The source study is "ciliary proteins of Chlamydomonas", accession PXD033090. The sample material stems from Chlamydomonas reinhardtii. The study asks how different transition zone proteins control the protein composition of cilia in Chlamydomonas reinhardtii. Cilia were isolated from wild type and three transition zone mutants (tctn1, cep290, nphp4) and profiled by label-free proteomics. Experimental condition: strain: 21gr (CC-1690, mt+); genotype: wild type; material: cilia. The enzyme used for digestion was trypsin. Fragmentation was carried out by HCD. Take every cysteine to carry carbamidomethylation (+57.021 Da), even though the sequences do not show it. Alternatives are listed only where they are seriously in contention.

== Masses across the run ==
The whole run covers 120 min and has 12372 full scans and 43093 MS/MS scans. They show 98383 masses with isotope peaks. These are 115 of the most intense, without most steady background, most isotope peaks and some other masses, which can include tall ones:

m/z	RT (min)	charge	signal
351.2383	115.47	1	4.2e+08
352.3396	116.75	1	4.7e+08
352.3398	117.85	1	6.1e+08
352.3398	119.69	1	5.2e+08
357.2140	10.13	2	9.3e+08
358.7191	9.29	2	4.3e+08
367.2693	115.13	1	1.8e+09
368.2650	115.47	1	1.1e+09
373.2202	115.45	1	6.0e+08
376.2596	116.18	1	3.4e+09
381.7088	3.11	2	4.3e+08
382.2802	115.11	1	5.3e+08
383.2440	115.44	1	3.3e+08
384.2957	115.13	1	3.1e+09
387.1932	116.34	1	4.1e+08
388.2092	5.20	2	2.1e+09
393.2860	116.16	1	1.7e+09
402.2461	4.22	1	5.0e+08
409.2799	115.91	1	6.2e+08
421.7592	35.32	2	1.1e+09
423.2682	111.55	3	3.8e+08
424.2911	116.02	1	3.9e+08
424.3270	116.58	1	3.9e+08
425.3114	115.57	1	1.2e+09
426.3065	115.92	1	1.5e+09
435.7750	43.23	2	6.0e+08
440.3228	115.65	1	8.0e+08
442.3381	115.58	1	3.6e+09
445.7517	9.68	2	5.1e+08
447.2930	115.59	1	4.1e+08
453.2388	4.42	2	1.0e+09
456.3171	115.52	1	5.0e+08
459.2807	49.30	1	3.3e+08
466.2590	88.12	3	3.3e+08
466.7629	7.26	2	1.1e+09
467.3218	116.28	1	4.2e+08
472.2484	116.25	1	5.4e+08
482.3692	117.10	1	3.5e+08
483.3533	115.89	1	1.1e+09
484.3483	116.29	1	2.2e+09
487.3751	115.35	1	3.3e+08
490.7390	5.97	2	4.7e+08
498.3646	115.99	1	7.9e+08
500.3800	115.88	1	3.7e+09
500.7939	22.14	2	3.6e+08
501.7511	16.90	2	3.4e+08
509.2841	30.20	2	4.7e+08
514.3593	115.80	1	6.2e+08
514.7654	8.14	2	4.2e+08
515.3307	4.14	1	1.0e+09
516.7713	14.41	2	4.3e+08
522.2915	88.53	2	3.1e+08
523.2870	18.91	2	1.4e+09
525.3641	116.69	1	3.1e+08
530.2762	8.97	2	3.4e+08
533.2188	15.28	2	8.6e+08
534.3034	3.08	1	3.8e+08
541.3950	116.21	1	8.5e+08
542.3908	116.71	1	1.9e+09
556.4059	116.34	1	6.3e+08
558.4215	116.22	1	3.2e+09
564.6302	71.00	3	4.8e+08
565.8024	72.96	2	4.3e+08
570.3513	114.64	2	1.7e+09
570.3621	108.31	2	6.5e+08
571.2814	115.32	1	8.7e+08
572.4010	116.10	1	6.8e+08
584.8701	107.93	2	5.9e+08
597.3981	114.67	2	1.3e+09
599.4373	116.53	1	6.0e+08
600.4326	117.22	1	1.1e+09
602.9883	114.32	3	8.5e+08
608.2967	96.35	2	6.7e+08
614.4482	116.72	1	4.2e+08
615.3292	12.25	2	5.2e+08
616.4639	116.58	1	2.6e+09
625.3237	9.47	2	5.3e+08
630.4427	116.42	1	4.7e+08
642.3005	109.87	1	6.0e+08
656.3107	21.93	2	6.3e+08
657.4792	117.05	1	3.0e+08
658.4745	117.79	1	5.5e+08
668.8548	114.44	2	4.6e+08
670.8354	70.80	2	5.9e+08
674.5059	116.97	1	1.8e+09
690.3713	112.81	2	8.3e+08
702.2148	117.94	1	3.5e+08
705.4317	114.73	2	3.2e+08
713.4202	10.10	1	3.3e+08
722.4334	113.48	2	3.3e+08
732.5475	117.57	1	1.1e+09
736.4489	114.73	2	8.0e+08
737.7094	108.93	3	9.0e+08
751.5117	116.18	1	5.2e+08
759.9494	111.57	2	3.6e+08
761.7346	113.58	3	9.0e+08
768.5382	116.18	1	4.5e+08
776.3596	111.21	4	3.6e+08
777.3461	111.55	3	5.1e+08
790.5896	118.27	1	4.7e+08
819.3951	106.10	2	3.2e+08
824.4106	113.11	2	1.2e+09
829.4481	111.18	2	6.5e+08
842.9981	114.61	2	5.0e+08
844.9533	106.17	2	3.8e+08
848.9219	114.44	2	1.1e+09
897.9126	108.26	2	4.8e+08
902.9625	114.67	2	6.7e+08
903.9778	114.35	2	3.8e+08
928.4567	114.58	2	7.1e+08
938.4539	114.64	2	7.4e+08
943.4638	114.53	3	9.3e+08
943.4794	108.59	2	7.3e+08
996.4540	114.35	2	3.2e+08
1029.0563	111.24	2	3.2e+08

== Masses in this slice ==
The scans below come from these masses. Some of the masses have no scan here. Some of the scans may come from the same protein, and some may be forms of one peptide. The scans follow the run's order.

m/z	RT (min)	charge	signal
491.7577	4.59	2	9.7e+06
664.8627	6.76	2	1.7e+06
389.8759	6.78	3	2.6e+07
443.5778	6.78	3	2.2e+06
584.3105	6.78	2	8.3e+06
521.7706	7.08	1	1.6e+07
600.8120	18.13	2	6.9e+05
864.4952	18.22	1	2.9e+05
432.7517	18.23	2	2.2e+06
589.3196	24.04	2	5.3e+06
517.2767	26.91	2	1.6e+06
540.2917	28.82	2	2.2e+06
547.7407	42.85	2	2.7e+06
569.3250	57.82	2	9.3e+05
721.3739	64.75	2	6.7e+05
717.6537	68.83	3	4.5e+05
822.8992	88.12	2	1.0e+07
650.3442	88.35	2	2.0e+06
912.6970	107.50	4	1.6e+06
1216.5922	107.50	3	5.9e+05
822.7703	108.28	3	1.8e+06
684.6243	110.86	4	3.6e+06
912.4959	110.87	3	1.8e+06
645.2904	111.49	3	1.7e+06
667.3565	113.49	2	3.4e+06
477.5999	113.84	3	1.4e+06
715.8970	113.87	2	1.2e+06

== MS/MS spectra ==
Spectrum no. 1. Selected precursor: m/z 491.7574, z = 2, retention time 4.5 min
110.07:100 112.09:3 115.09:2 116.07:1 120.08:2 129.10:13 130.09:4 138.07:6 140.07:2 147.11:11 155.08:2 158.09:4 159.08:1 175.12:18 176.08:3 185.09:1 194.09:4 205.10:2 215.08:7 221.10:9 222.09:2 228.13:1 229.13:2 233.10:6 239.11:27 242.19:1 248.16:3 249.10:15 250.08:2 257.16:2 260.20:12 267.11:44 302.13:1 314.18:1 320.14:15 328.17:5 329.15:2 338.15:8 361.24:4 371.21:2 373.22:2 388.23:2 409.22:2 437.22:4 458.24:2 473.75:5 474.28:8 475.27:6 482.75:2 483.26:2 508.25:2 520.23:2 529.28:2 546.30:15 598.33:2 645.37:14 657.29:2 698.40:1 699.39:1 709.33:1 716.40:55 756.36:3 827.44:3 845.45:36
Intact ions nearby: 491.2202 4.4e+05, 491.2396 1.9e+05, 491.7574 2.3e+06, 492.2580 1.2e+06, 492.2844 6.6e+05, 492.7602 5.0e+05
Peak labels: [(175.12, "y1"), (388.23, "y4"), (475.27, "y5"), (546.30, "y6"), (645.37, "y7"), (716.40, "y8"), (845.45, "y9"), (267.11, "b2"), (338.15, "b3"), (437.22, "b4"), (508.25, "b5"), (709.33, "b8"), (158.09, "y1-NH3"), (257.16, "y2-NH3"), (314.18, "y3-NH3"), (371.21, "y4-NH3"), (458.24, "y5-NH3"), (229.13, "y5-H2O++"), (529.28, "y6-NH3"), (827.44, "y9-H2O"), (249.10, "b2-H2O"), (320.14, "b3-H2O"), (239.11, "a2"), (409.22, "a4"), (482.75, "prec-H2O++"), (159.08, "internal AS"), (110.07, "H immonium"), (112.09, "R-NH3 immonium")]
Match: HEAVASGGVR (99%)
Protein: FAP221 (D4P3R6)

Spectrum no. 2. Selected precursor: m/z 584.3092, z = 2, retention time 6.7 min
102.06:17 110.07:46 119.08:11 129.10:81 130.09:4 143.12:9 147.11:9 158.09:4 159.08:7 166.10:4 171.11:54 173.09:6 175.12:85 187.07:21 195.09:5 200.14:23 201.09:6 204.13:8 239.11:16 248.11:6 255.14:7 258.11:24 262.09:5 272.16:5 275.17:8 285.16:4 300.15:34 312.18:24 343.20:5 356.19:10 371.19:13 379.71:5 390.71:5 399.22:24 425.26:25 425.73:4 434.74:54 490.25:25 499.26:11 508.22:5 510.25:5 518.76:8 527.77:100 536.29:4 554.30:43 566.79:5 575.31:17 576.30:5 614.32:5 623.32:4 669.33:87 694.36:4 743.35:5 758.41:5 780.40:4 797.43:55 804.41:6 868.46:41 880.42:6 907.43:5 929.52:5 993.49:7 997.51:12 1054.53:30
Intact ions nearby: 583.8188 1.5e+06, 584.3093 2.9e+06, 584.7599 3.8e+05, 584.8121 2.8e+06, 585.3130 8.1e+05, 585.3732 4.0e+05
Peak labels: [(175.12, "y1"), (312.18, "y2"), (425.26, "y3"), (554.30, "y4"), (669.33, "y5"), (797.43, "y6"), (399.22, "y6++"), (868.46, "y7"), (434.74, "y7++"), (997.51, "y8"), (499.26, "y8++"), (1054.53, "y9"), (527.77, "y9++"), (171.11, "b2"), (300.15, "b3"), (371.19, "b4"), (614.32, "b6"), (743.35, "b7"), (993.49, "b9"), (158.09, "y1-NH3"), (536.29, "y4-H2O"), (780.40, "y6-NH3"), (390.71, "y6-NH3++"), (425.73, "y7-H2O++"), (490.25, "y8-H2O++"), (518.76, "y9-H2O++"), (143.12, "a2"), (272.16, "a3"), (343.20, "a4"), (575.31, "prec-H2O++"), (159.08, "internal GE-CO"), (173.09, "internal EA-CO"), (187.07, "internal GE"), (200.14, "internal AK"), (201.09, "internal EA"), (258.11, "internal GEA"), (102.06, "E immonium"), (110.07, "H immonium")]
Match: IGEAKDELHR (99%)
Protein: ADP-ribosylation factor (CHLRE_02g142687v5, A8IL29)

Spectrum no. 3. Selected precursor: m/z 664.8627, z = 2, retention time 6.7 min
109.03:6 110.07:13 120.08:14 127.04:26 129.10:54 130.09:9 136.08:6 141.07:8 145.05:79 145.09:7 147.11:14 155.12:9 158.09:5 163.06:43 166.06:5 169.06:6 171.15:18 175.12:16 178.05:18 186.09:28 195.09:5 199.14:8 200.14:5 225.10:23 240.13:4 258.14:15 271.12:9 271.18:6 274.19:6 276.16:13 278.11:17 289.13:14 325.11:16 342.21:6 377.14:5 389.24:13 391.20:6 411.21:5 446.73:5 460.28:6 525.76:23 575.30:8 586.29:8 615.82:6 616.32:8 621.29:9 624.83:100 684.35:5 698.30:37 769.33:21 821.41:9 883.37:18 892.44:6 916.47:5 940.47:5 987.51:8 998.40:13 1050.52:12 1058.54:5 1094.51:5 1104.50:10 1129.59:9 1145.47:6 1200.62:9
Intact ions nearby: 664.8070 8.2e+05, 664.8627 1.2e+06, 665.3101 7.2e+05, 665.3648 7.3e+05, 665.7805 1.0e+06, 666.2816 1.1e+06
Peak labels: [(147.11, "y1"), (276.16, "y2"), (389.24, "y3"), (460.28, "y4"), (916.47, "y8"), (987.51, "y9"), (1058.54, "y10"), (1129.59, "y11"), (1200.62, "y12"), (200.14, "b2"), (271.18, "b3"), (342.21, "b4"), (940.47, "b10"), (129.10, "y1-H2O"), (130.09, "y1-NH3"), (258.14, "y2-H2O"), (391.20, "b8-NH3++")]
Match: KAAAAEQQAALEK (90%)
Protein: FAP221 (D4P3R6)

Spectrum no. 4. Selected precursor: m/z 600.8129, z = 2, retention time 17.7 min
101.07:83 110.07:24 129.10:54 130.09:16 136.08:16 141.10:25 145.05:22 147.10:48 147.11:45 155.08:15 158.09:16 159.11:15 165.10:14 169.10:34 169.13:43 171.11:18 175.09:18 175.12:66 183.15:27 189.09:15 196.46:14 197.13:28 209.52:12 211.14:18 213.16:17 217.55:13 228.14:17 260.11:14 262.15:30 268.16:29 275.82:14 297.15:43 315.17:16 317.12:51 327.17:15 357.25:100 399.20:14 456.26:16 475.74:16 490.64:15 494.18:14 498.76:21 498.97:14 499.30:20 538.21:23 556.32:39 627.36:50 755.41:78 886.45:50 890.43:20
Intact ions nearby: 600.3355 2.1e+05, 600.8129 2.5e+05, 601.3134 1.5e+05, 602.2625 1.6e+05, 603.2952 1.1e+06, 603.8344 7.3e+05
Peak labels: [(175.12, "y1"), (499.30, "y5"), (556.32, "y6"), (627.36, "y7"), (755.41, "y9"), (886.45, "y10"), (315.17, "b3"), (158.09, "y1-NH3"), (169.10, "b2-H2O"), (297.15, "b3-H2O"), (159.11, "a2"), (228.14, "internal VAG"), (260.11, "internal MGA"), (268.16, "internal PVA"), (317.12, "internal QMG"), (101.07, "Q immonium")]
Match: VSQMGAAGPVAGR (99%)
Protein: Uncharacterized protein (CHLRE_16g658725v5, A0A2K3CTD3)

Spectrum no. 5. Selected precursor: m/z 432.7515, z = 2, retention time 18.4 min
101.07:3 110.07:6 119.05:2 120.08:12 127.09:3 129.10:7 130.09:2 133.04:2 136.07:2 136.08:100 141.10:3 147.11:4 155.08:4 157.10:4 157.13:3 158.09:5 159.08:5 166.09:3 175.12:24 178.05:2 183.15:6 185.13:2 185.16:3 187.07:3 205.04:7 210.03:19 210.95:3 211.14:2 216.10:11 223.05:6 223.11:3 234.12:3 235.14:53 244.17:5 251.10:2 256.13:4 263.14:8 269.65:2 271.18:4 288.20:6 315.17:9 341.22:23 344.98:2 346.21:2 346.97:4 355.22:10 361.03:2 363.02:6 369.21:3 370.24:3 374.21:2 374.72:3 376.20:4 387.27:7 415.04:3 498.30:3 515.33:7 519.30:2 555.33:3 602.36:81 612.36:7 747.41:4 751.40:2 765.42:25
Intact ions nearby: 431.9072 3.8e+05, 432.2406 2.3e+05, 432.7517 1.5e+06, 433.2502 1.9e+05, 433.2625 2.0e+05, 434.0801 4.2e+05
Peak labels: [(175.12, "y1"), (288.20, "y2"), (387.27, "y3"), (515.33, "y4"), (602.36, "y5"), (765.42, "y6"), (263.14, "b2"), (158.09, "y1-NH3"), (271.18, "y2-NH3"), (370.24, "y3-NH3"), (498.30, "y4-NH3"), (747.41, "y6-H2O"), (374.21, "y6-H2O++"), (235.14, "a2"), (216.10, "internal SQ"), (223.11, "internal YS-CO"), (251.10, "internal YS"), (315.17, "internal SQV"), (341.22, "internal QVL"), (101.07, "Q immonium"), (136.08, "Y immonium")]
Match: VYSQVLR (99%)
Protein: FAP221 (D4P3R6)

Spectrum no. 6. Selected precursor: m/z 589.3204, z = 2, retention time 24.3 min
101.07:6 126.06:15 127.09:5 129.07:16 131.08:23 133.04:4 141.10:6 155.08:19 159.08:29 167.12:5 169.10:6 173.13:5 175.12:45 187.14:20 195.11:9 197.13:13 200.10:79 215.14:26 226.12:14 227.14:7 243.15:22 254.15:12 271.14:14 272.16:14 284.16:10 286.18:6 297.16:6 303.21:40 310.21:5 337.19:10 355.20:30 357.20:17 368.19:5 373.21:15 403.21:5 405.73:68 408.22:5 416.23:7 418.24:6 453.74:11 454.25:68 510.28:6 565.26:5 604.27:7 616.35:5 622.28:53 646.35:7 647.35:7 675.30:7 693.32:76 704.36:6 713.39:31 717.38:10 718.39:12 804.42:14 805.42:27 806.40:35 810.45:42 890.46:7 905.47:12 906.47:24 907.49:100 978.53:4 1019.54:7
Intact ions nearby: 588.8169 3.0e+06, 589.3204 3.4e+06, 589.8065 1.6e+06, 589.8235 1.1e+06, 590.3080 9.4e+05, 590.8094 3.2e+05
Peak labels: [(175.12, "y1"), (416.23, "y4"), (616.35, "y6"), (713.39, "y7"), (357.20, "y7++"), (810.45, "y8"), (405.73, "y8++"), (454.25, "y9++"), (129.07, "b2"), (200.10, "b3"), (271.14, "b4"), (368.19, "b5"), (101.07, "a2"), (243.15, "a4"), (127.09, "internal GP-CO"), (141.10, "internal AP-CO"), (155.08, "internal GP"), (167.12, "internal PP-CO"), (169.10, "internal AP"), (195.11, "internal PP"), (297.16, "internal GAAP"), (337.19, "internal AAPP"), (355.20, "internal PSLG")]
Match: AGAAPPPSLGPSR (99%)
Protein: Guanosine nucleotide diphosphate dissociation inhibitor (CHLRE_09g388467v5, A8J146)
Probable co-eluting peptide: SALTSALDDKR (2+, m/z 588.82): b2 159.08, b3 272.16, y2 303.21, b4 373.21, y3 418.24, y5 646.35, y7 804.42, y8 905.47

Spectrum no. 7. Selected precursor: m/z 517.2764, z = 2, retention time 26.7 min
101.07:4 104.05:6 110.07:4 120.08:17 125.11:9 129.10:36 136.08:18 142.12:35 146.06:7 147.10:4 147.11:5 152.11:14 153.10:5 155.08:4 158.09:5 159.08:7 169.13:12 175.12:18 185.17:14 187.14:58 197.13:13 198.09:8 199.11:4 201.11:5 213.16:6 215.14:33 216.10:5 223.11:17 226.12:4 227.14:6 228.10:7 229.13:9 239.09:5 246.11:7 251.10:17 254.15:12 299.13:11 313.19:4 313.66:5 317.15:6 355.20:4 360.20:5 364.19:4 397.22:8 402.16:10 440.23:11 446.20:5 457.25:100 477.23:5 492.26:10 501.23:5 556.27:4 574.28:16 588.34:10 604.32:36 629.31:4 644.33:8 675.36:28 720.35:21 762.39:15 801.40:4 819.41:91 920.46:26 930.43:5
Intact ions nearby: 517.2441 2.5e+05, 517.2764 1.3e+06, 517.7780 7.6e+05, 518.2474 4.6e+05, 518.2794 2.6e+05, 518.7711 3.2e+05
Peak labels: [(175.12, "y1"), (360.20, "y4"), (457.25, "y5"), (229.13, "y5++"), (604.32, "y6"), (675.36, "y7"), (762.39, "y8"), (819.41, "y9"), (920.46, "y10"), (215.14, "b2"), (158.09, "y1-NH3"), (440.23, "y5-NH3"), (801.40, "y9-H2O"), (197.13, "b2-H2O"), (254.15, "b3-H2O"), (187.14, "a2"), (155.08, "internal PG"), (159.08, "internal TG"), (198.09, "internal GSA-H2O"), (216.10, "internal GSA"), (226.12, "internal PGA"), (228.10, "internal TGS-H2O"), (246.11, "internal TGS"), (317.15, "internal TGSA"), (120.08, "F immonium")]
Match: LTGSAFPGAGR (99%)
Protein: FAP221 (D4P3R6)

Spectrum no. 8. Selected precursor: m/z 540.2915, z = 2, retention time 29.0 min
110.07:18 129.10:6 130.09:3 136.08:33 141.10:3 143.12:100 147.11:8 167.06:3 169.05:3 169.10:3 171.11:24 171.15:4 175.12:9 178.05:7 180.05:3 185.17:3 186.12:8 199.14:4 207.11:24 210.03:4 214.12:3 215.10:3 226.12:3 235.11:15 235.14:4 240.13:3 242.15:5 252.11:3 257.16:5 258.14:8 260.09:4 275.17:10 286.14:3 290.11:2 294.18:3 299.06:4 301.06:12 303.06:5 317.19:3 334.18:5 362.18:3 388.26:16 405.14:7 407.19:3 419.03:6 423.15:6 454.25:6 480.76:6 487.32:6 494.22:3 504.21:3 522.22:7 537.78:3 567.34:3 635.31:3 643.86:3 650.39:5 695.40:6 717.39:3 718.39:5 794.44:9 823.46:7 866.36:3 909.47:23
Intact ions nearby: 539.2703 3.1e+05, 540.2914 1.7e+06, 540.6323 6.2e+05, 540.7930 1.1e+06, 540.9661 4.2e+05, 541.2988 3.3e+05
Peak labels: [(147.11, "y1"), (275.17, "y2"), (388.26, "y3"), (487.32, "y4"), (650.39, "y5"), (794.44, "y7"), (909.47, "y8"), (171.11, "b2"), (286.14, "b3"), (129.10, "y1-H2O"), (130.09, "y1-NH3"), (257.16, "y2-H2O"), (143.12, "a2"), (258.14, "a3"), (215.10, "internal VD"), (242.15, "internal LQ"), (260.09, "internal DGS"), (407.19, "internal GSYV"), (423.15, "internal DGSY"), (136.08, "Y immonium")]
Match: AVDGSYVLQK (99%)
Protein: Guanosine nucleotide diphosphate dissociation inhibitor (CHLRE_09g388467v5, A8J146)

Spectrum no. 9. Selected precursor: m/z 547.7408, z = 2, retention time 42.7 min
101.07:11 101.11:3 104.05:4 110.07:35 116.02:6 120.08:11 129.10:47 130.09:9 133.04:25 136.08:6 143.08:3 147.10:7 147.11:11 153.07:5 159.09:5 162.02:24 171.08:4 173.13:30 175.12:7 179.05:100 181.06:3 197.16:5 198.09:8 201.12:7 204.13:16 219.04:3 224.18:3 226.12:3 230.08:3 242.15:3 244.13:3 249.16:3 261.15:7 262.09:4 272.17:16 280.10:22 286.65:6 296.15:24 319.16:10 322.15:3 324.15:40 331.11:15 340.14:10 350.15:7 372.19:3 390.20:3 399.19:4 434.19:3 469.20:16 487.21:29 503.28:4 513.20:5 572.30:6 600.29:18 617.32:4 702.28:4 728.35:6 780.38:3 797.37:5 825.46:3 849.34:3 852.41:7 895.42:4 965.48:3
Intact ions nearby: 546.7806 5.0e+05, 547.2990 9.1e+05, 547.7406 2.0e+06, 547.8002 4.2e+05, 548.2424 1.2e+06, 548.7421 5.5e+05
Peak labels: [(179.05, "y1"), (280.10, "y2"), (324.15, "b2"), (487.21, "b3"), (600.29, "b4"), (728.35, "b5"), (262.09, "y2-H2O"), (469.20, "b3-H2O"), (797.37, "b6-H2O"), (399.19, "b6-H2O++"), (296.15, "a2"), (572.30, "a4"), (242.15, "internal IQ"), (322.15, "internal WY-CO"), (350.15, "internal WY"), (101.07, "Q immonium"), (110.07, "H immonium"), (133.04, "C(cam) immonium"), (136.08, "Y immonium"), (159.09, "W immonium")]
Match: HWYIQSTC (99%)
Protein: ADP-ribosylation factor (CHLRE_02g142687v5, A8IL29)

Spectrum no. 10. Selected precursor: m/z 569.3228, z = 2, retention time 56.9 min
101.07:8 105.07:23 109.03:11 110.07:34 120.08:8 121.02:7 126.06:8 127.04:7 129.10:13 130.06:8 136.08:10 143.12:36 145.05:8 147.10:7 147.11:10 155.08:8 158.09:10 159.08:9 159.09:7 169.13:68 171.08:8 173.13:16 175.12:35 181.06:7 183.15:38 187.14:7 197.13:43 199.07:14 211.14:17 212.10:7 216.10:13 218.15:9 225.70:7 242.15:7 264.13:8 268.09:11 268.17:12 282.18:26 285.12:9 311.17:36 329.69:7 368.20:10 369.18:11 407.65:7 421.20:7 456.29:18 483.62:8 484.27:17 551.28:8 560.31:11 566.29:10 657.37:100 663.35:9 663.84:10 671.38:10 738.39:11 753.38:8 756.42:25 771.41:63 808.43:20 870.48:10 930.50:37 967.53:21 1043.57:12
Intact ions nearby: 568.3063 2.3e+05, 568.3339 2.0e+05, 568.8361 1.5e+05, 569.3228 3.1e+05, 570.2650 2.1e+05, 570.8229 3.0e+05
Peak labels: [(175.12, "y1"), (657.37, "y7"), (771.41, "y8"), (870.48, "y9"), (967.53, "y10"), (484.27, "y10++"), (268.17, "b3"), (158.09, "y1-NH3"), (143.12, "a2"), (212.10, "internal PGG"), (216.10, "internal GGT"), (311.17, "internal PVN")]
Match: GLPVNPGGGTLR (99%)
Protein: FAP221 (D4P3R6)

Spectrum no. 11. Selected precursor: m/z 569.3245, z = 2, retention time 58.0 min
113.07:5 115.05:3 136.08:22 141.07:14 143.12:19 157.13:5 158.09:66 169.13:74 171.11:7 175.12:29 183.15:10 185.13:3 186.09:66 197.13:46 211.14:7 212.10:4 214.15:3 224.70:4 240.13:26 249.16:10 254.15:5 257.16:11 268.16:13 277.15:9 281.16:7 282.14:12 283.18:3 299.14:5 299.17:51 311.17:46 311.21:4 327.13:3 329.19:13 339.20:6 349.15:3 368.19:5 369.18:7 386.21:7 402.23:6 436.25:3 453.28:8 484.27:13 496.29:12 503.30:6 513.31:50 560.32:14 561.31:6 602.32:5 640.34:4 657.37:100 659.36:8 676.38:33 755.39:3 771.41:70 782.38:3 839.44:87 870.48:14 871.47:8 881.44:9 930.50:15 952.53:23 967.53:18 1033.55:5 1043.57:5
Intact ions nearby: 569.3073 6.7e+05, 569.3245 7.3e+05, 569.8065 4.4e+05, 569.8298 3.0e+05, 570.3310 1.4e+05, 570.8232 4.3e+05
The same precursor as scan 10. Recurring here: scan 10's b3, y1, y7, y8, y9, y10 and y10++.
Peak labels: [(175.12, "y1"), (503.30, "y5"), (560.32, "y6"), (657.37, "y7"), (329.19, "y7++"), (771.41, "y8"), (386.21, "y8++"), (870.48, "y9"), (967.53, "y10"), (484.27, "y10++"), (171.11, "b2"), (268.16, "b3"), (158.09, "y1-NH3"), (640.34, "y7-NH3"), (561.31, "b6-NH3"), (143.12, "a2"), (212.10, "internal PGG"), (311.17, "internal PVN"), (368.19, "internal VNPG")]
Match: GLPVNPGGGTLR (99%)
Protein: FAP221 (D4P3R6)
Probable co-eluting peptide: NAIYYPAAVR (2+, m/z 569.31): b2 186.09, b3 299.17, y5 513.31, y6 676.38, y7 839.44, y8 952.53

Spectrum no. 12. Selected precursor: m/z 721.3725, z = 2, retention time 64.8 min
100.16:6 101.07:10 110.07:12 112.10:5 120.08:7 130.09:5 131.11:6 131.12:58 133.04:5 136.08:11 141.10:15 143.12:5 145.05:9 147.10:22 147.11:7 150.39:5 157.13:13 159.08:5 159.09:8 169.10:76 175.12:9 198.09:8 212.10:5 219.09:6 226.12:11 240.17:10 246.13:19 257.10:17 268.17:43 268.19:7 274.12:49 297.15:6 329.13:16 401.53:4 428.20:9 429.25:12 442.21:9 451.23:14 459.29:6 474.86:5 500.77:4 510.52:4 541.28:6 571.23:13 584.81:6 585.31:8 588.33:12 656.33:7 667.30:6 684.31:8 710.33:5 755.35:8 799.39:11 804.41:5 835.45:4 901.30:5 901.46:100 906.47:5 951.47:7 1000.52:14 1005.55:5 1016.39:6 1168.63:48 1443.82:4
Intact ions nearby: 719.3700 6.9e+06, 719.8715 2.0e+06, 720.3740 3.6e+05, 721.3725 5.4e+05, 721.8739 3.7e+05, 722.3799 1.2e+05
Peak labels: [(147.11, "y1"), (459.29, "y4"), (588.33, "y5"), (804.41, "y7"), (901.46, "y8"), (451.23, "y8++"), (1000.52, "y9"), (500.77, "y9++"), (1168.63, "y11"), (584.81, "y11++"), (274.12, "b2"), (442.21, "b4"), (541.28, "b5"), (130.09, "y1-NH3"), (656.33, "y12-NH3++"), (246.13, "a2"), (268.17, "internal PAV"), (329.13, "internal CPA"), (428.20, "internal CPAV"), (571.23, "internal PTDEQ"), (684.31, "internal PTDEQL"), (101.07, "Q immonium"), (133.04, "C(cam) immonium"), (585.31, "y11++ isotope")]
Match: ICPAVPTDEQLAK (99%)
Protein: FAP221 (D4P3R6)

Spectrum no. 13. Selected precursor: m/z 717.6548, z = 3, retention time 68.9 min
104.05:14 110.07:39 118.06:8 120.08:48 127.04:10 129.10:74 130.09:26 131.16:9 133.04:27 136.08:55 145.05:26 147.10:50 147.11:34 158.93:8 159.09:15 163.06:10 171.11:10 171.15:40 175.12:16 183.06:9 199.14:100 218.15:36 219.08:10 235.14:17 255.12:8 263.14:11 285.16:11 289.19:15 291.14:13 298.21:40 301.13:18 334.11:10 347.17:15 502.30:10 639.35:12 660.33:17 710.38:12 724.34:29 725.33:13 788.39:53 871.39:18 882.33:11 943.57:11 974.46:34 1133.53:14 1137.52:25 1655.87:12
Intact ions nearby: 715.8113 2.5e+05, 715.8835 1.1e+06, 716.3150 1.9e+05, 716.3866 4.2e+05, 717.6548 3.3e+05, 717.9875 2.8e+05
Peak labels: [(147.11, "y1"), (218.15, "y2"), (289.19, "y3"), (502.30, "y5"), (639.35, "y6"), (710.38, "y7"), (724.34, "b6"), (871.39, "b7"), (129.10, "y1-H2O"), (130.09, "y1-NH3"), (285.16, "internal NVA"), (334.11, "internal SDM"), (104.05, "M immonium"), (110.07, "H immonium"), (120.08, "F immonium"), (133.04, "C(cam) immonium"), (136.08, "Y immonium")]
Match: KSDMYVFCCSYAHNVAAK (90%)
Protein: Guanosine nucleotide diphosphate dissociation inhibitor (CHLRE_09g388467v5, A8J146)

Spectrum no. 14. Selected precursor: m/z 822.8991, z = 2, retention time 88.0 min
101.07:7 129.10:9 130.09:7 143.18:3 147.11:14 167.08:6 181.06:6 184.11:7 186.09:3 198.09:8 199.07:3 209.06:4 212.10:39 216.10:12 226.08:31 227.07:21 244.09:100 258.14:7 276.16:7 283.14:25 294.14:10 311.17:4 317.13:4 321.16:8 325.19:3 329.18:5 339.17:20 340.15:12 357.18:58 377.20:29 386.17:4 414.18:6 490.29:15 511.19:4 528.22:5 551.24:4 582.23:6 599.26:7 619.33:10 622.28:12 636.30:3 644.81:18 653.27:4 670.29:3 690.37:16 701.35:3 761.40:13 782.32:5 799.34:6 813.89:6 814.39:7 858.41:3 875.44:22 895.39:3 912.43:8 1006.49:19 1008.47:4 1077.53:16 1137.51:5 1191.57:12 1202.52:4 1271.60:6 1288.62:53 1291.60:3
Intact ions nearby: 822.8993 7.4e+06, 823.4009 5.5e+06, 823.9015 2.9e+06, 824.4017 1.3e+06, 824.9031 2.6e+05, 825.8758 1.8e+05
Peak labels: [(147.11, "y1"), (276.16, "y2"), (377.20, "y3"), (490.29, "y4"), (619.33, "y5"), (690.37, "y6"), (761.40, "y7"), (875.44, "y8"), (1006.49, "y9"), (1077.53, "y10"), (1191.57, "y11"), (1288.62, "y12"), (644.81, "y12++"), (701.35, "y13++"), (244.09, "b2"), (357.18, "b3"), (129.10, "y1-H2O"), (130.09, "y1-NH3"), (258.14, "y2-H2O"), (858.41, "y8-NH3"), (1271.60, "y12-NH3"), (636.30, "y12-NH3++"), (226.08, "b2-H2O"), (227.07, "b2-NH3"), (339.17, "b3-H2O"), (340.15, "b3-NH3"), (551.24, "b5-NH3"), (622.28, "b6-NH3"), (1137.51, "b11-H2O"), (101.07, "a1"), (216.10, "a2"), (329.18, "a3"), (813.89, "prec-H2O++"), (184.11, "internal PN-CO"), (186.09, "internal NA"), (212.10, "internal PN"), (283.14, "internal PNA"), (317.13, "internal NAM"), (325.19, "internal LPN"), (386.17, "internal NAAE"), (414.18, "internal PNAM"), (528.22, "internal PNAMN"), (599.26, "internal PNAMNA"), (814.39, "prec-H2O++ isotope")]
Match: QDLPNAMNAAEITEK (99%)
Protein: ADP-ribosylation factor (CHLRE_02g142687v5, A8IL29)

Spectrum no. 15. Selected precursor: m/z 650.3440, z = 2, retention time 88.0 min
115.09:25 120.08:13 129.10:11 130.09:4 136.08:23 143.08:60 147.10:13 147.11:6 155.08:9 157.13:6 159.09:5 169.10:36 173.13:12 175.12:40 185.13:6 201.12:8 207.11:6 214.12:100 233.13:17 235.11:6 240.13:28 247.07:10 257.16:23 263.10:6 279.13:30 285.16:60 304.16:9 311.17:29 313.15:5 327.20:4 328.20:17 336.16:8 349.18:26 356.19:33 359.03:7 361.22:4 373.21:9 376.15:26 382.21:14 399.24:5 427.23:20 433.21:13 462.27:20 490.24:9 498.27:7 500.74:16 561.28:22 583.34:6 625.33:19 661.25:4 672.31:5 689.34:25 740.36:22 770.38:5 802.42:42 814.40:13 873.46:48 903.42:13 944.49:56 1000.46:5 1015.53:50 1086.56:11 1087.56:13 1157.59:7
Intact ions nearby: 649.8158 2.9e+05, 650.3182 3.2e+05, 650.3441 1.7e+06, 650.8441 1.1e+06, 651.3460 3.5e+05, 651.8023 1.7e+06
Peak labels: [(175.12, "y1"), (304.16, "y2"), (490.24, "y3"), (561.28, "y4"), (689.34, "y5"), (802.42, "y6"), (873.46, "y7"), (944.49, "y8"), (1015.53, "y9"), (1086.56, "y10"), (143.08, "b2"), (214.12, "b3"), (285.16, "b4"), (356.19, "b5"), (427.23, "b6"), (498.27, "b7"), (672.31, "y5-NH3"), (115.09, "a2"), (257.16, "a4"), (328.20, "a5"), (399.24, "a6"), (157.13, "internal AL-CO"), (185.13, "internal AL"), (327.20, "internal AAAL"), (159.09, "W immonium"), (1087.56, "y10 isotope")]
Match: AAAAAAALQAWER (99%)
Protein: FAP221 (D4P3R6)

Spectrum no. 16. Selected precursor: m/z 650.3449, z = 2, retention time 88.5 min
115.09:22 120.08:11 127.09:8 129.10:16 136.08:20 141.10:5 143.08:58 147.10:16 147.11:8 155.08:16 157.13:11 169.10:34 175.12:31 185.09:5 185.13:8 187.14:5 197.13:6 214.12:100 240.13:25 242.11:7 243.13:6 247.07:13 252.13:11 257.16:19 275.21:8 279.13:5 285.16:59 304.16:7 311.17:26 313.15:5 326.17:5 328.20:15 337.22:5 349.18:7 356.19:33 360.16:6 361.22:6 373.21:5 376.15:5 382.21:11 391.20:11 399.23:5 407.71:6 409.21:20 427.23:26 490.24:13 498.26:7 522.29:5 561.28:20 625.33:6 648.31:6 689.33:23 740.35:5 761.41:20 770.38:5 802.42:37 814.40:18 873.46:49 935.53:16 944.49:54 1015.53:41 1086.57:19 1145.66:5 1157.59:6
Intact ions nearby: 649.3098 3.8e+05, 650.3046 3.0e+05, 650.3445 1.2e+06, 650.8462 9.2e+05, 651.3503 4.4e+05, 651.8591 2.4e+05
Same precursor as scan 15. Recurring here: that scan's y3, y4, y5, y6, y7, y8, y9 and y10.
Peak labels: [(175.12, "y1"), (304.16, "y2"), (490.24, "y3"), (561.28, "y4"), (689.33, "y5"), (802.42, "y6"), (873.46, "y7"), (944.49, "y8"), (1015.53, "y9"), (1086.57, "y10"), (143.08, "b2"), (214.12, "b3"), (285.16, "b4"), (356.19, "b5"), (427.23, "b6"), (498.26, "b7"), (115.09, "a2"), (257.16, "a4"), (328.20, "a5"), (399.23, "a6"), (157.13, "internal AL-CO"), (185.13, "internal AL")]
Match: AAAAAAALQAWER (99%)
Protein: FAP221 (D4P3R6)

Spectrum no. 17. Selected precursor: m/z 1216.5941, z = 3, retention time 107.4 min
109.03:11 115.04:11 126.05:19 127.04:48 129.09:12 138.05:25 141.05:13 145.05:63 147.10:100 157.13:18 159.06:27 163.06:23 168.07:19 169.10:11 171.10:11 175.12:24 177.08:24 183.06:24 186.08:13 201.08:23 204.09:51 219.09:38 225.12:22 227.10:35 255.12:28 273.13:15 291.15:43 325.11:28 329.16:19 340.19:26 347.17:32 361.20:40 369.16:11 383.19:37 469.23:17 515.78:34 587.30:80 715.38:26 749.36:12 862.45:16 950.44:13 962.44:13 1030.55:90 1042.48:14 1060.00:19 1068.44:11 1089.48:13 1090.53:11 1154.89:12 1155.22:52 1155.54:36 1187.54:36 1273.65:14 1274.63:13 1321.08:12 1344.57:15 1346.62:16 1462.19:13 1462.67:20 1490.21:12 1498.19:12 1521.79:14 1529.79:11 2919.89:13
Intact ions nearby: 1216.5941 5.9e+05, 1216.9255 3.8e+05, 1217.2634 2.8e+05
Peak labels: [(175.12, "y1"), (361.20, "y2"), (587.30, "y4"), (715.38, "y5"), (862.45, "y6"), (1030.55, "y8"), (515.78, "y8++"), (1346.62, "y12"), (1060.00, "y22++"), (1187.54, "y25++"), (1462.19, "y31++"), (1154.89, "y36+++"), (1273.65, "b13"), (157.13, "a2"), (340.19, "internal PEL"), (469.23, "internal PELE"), (1155.22, "y36+++ isotope")]
Match: LAPELEAGGAVHQPSAPVGSSSSGGGGGSDPAFKPEWR selected as M+1 (90%)
Protein: FAP221 (D4P3R6)

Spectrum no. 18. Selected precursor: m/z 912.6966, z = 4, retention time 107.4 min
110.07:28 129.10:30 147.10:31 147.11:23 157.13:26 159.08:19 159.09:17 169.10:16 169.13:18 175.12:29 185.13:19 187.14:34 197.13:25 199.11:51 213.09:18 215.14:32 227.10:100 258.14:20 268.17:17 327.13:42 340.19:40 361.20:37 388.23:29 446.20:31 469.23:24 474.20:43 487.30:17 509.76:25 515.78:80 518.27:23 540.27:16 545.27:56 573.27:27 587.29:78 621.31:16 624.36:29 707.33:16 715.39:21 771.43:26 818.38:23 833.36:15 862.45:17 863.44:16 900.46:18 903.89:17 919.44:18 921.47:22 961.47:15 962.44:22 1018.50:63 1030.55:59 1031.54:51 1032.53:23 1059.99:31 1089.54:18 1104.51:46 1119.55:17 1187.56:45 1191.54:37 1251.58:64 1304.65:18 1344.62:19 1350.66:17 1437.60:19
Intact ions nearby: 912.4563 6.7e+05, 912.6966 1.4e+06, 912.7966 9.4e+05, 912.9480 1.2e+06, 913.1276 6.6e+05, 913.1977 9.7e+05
Peak labels: [(175.12, "y1"), (361.20, "y2"), (587.29, "y4"), (715.39, "y5"), (862.45, "y6"), (1030.55, "y8"), (515.78, "y8++"), (1059.99, "y22++"), (1187.56, "y25++"), (185.13, "b2"), (1251.58, "b29++"), (157.13, "a2"), (268.17, "internal APV"), (340.19, "internal PEL"), (469.23, "internal PELE"), (540.27, "internal PELEA"), (110.07, "H immonium"), (159.09, "W immonium")]
Match: LAPELEAGGAVHQPSAPVGSSSSGGGGGSDPAFKPEWR selected as M+1 (90%)
Protein: FAP221 (D4P3R6)

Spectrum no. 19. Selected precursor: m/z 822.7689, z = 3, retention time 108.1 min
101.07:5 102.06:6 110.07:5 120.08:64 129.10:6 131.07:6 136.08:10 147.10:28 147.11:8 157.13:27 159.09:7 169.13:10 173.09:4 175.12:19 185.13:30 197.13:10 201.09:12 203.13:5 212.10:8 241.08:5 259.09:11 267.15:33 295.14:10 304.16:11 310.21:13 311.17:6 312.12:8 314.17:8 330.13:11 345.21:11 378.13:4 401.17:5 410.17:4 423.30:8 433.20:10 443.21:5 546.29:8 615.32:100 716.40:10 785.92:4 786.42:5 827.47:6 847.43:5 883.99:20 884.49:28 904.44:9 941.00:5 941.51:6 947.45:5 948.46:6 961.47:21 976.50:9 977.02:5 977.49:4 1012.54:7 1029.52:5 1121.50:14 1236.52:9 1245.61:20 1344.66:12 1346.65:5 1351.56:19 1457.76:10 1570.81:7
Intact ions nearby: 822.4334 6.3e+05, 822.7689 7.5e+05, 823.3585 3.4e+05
Peak labels: [(147.11, "y1"), (345.21, "y3"), (827.47, "y8"), (1245.61, "y12"), (1344.66, "y13"), (1457.76, "y14"), (785.92, "y15++"), (883.99, "y17++"), (941.51, "y18++"), (977.02, "y19++"), (1012.54, "y20++"), (185.13, "b2"), (314.17, "b3"), (443.21, "b4"), (129.10, "y1-H2O"), (157.13, "a2"), (310.21, "internal PVL"), (312.12, "internal AEE-H2O"), (330.13, "internal AEE"), (401.17, "internal AEEA"), (423.30, "internal PVLL"), (102.06, "E immonium"), (786.42, "y15++ isotope"), (884.49, "y17++ isotope")]
Match: LAEEAAN[Deamidated]PVLLVSESDRPGTAPTK (75%); else LAEEAANPVLLVSESDRPGTAPTK selected as M+1 (15%)
Protein: FAP221 (D4P3R6)

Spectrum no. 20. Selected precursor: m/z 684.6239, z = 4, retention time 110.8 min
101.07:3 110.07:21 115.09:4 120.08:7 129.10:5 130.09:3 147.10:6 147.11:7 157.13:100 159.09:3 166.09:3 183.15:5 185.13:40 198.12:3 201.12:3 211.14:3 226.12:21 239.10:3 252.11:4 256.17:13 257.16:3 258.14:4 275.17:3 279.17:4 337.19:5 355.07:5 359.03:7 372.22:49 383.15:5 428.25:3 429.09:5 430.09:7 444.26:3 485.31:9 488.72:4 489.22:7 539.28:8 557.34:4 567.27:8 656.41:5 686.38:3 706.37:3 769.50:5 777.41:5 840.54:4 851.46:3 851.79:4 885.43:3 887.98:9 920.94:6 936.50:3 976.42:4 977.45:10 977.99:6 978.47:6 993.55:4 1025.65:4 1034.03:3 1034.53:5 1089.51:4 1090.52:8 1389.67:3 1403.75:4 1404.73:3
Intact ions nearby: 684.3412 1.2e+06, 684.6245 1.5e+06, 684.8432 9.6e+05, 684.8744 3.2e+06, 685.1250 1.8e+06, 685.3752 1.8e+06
Peak labels: [(147.11, "y1"), (275.17, "y2"), (372.22, "y3"), (485.31, "y4"), (887.98, "y16++"), (185.13, "b2"), (256.17, "b3"), (129.10, "y1-H2O"), (130.09, "y1-NH3"), (258.14, "y2-NH3"), (157.13, "a2"), (183.15, "internal PI-CO"), (198.12, "internal PQ-CO"), (211.14, "internal PI"), (226.12, "internal PQ"), (252.11, "internal NH"), (383.15, "internal MNH"), (428.25, "internal SVQI"), (101.07, "Q immonium"), (110.07, "H immonium")]
Match: AIAIMNHPIPNTDNAHSVQIILPQK (90%)
Protein: Guanosine nucleotide diphosphate dissociation inhibitor (CHLRE_09g388467v5, A8J146)

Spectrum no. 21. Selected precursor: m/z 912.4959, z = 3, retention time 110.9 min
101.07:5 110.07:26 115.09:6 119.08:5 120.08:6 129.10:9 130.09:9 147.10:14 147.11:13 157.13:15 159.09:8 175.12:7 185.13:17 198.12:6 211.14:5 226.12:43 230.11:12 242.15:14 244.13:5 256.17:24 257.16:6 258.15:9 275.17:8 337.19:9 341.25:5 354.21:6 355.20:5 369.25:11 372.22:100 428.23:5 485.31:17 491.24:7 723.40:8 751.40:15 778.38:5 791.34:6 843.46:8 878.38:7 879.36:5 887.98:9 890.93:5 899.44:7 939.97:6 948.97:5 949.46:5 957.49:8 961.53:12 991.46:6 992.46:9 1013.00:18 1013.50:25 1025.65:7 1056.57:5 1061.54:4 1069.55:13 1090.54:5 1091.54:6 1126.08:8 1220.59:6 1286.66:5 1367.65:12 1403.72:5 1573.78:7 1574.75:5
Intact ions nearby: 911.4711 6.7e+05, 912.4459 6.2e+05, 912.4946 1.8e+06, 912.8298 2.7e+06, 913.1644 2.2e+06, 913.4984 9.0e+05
Same neutral mass as scan 20, at another charge and at about the same time. The peaks in common include that scan's b2, b3, y1, y2, y3, y4 and y16++.
Peak labels: [(147.11, "y1"), (275.17, "y2"), (372.22, "y3"), (485.31, "y4"), (1025.65, "y9"), (887.98, "y16++"), (185.13, "b2"), (256.17, "b3"), (369.25, "b4"), (751.40, "b7"), (961.53, "b9"), (1573.78, "b15"), (899.44, "b17++"), (948.97, "b18++"), (1013.00, "b19++"), (1069.55, "b20++"), (1126.08, "b21++"), (129.10, "y1-H2O"), (130.09, "y1-NH3"), (257.16, "y2-H2O"), (258.15, "y2-NH3"), (354.21, "y3-H2O"), (355.20, "y3-NH3"), (723.40, "y13-NH3++"), (778.38, "b15-H2O++"), (890.93, "b17-NH3++"), (939.97, "b18-H2O++"), (1286.66, "b24-NH3++"), (157.13, "a2"), (341.25, "a4"), (198.12, "internal PQ-CO"), (211.14, "internal PI"), (226.12, "internal PQ"), (242.15, "internal QI"), (101.07, "Q immonium"), (110.07, "H immonium"), (1013.50, "b19++ isotope")]
Match: AIAIMNHPIPNTDNAHSVQIILPQK (99%)
Protein: Guanosine nucleotide diphosphate dissociation inhibitor (CHLRE_09g388467v5, A8J146)
Probable co-eluting peptide: TQAGVFEVLSGGADGCVR (2+, m/z 911.94): y1 175.12, b2 230.11, y4 491.24, y9 878.38, y10 991.46, y11 1090.54

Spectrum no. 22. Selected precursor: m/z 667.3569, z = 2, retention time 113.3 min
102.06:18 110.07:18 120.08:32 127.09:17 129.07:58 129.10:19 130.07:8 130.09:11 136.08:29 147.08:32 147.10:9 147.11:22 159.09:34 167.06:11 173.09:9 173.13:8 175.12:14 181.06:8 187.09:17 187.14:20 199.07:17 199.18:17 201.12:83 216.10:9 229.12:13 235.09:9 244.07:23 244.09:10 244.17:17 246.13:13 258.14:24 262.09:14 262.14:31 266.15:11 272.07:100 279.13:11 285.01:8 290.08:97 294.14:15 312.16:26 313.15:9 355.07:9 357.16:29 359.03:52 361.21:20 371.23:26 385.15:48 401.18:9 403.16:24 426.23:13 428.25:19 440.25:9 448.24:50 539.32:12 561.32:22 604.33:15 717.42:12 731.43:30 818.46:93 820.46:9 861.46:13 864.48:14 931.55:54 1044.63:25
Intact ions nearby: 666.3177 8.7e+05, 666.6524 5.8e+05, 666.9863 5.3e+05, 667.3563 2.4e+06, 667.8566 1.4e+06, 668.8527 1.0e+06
Peak labels: [(147.11, "y1"), (262.14, "y2"), (361.21, "y3"), (448.24, "y4"), (561.32, "y5"), (731.43, "y7"), (818.46, "y8"), (931.55, "y9"), (1044.63, "y10"), (290.08, "b2"), (403.16, "b3"), (129.10, "y1-H2O"), (130.09, "y1-NH3"), (272.07, "b2-H2O"), (385.15, "b3-H2O"), (102.06, "a1"), (262.09, "a2"), (173.13, "internal IS-CO"), (201.12, "internal IS"), (258.14, "internal ISG"), (371.23, "internal IISG")]
Match: ECIISGLLSVDK (99%)
Protein: Guanosine nucleotide diphosphate dissociation inhibitor (CHLRE_09g388467v5, A8J146)

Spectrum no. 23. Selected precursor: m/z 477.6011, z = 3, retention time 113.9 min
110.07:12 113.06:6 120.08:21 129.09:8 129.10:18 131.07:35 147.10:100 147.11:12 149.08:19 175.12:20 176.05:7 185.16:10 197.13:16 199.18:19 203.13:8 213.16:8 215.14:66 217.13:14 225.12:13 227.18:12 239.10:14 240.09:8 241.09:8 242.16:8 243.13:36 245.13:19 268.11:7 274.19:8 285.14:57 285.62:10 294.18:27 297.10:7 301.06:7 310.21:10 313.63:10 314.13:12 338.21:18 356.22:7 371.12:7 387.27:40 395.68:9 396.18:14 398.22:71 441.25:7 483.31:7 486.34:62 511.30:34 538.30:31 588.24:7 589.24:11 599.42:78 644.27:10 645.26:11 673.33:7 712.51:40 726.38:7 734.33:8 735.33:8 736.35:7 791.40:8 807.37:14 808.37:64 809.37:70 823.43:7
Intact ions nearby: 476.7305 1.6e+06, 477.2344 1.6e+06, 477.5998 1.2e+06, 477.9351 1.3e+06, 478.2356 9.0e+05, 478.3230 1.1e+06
Peak labels: [(147.11, "y1"), (294.18, "y2"), (441.25, "y3"), (538.30, "y4"), (726.38, "y6"), (823.43, "y7"), (285.14, "b2"), (398.22, "b3"), (511.30, "b4"), (129.10, "y1-H2O"), (483.31, "a4"), (110.07, "H immonium"), (120.08, "F immonium")]
Match: FHIIPPSTPFFK (99%)
Protein: FAP221 (D4P3R6)
Probable co-eluting peptide: ELILVIVR (2+, m/z 477.82): y1 175.12, b2 243.13, y2 274.19, b3 356.22, y3 387.27, y4 486.34, y5 599.42, y6 712.51

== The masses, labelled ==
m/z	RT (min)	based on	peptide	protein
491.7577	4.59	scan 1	HEAVASGGVR	FAP221 (D4P3R6)
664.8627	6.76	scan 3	KAAAAEQQAALEK	FAP221 (D4P3R6)
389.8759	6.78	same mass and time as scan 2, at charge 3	IGEAKDELHR	ADP-ribosylation factor (A8IL29)
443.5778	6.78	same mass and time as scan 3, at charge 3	KAAAAEQQAALEK	FAP221 (D4P3R6)
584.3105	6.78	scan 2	IGEAKDELHR	ADP-ribosylation factor (A8IL29)
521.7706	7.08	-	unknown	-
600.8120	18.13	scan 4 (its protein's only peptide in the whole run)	VSQMGAAGPVAGR	Uncharacterized protein (A0A2K3CTD3) (rests on one peptide)
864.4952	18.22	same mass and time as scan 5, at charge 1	VYSQVLR	FAP221 (D4P3R6)
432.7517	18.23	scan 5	VYSQVLR	FAP221 (D4P3R6)
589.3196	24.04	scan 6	AGAAPPPSLGPSR	Guanosine nucleotide diphosphate dissociation inhibitor (A8J146)
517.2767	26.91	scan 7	LTGSAFPGAGR	FAP221 (D4P3R6)
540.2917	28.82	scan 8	AVDGSYVLQK	Guanosine nucleotide diphosphate dissociation inhibitor (A8J146)
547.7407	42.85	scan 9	HWYIQSTC	ADP-ribosylation factor (A8IL29)
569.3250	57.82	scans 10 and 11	GLPVNPGGGTLR	FAP221 (D4P3R6)
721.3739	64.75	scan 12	ICPAVPTDEQLAK	FAP221 (D4P3R6)
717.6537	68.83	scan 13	KSDMYVFCCSYAHNVAAK	Guanosine nucleotide diphosphate dissociation inhibitor (A8J146)
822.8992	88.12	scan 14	QDLPNAMNAAEITEK	ADP-ribosylation factor (A8IL29)
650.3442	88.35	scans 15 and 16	AAAAAAALQAWER	FAP221 (D4P3R6)
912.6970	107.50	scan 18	LAPELEAGGAVHQPSAPVGSSSSGGGGGSDPAFKPEWR selected as M+1	FAP221 (D4P3R6)
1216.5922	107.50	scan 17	LAPELEAGGAVHQPSAPVGSSSSGGGGGSDPAFKPEWR selected as M+1	FAP221 (D4P3R6)
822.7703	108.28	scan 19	LAEEAAN[Deamidated]PVLLVSESDRPGTAPTK (uncertain)	FAP221 (D4P3R6)
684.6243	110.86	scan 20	AIAIMNHPIPNTDNAHSVQIILPQK	Guanosine nucleotide diphosphate dissociation inhibitor (A8J146)
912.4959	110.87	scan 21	AIAIMNHPIPNTDNAHSVQIILPQK	Guanosine nucleotide diphosphate dissociation inhibitor (A8J146)
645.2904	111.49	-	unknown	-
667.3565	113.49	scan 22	ECIISGLLSVDK	Guanosine nucleotide diphosphate dissociation inhibitor (A8J146)
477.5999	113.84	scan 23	FHIIPPSTPFFK	FAP221 (D4P3R6)
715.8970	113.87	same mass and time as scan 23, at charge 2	FHIIPPSTPFFK	FAP221 (D4P3R6)

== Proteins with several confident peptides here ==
- Scans 1, 3, 5, 7, 10, 11, 12, 15, 16, 17, 18, 19 and 23: 10 peptides of FAP221 (D4P3R6). These scans cover residues 58-64, 75-86, 235-245, 317-328, 416-428, 525-562, 613-636, 795-804, 857-869 and 940-952 of its 971 residues.
- Scans 2, 9 and 14: 3 peptides of ADP-ribosylation factor (CHLRE_02g142687v5, A8IL29). These scans cover residues 100-109, 128-142 and 152-159 of its 181 residues.
- Scans 6, 8, 13, 20, 21 and 22: 5 peptides of Guanosine nucleotide diphosphate dissociation inhibitor (CHLRE_09g388467v5, A8J146). These scans cover residues 16-27, 57-69, 103-112, 301-325 and 330-347 of its 442 residues.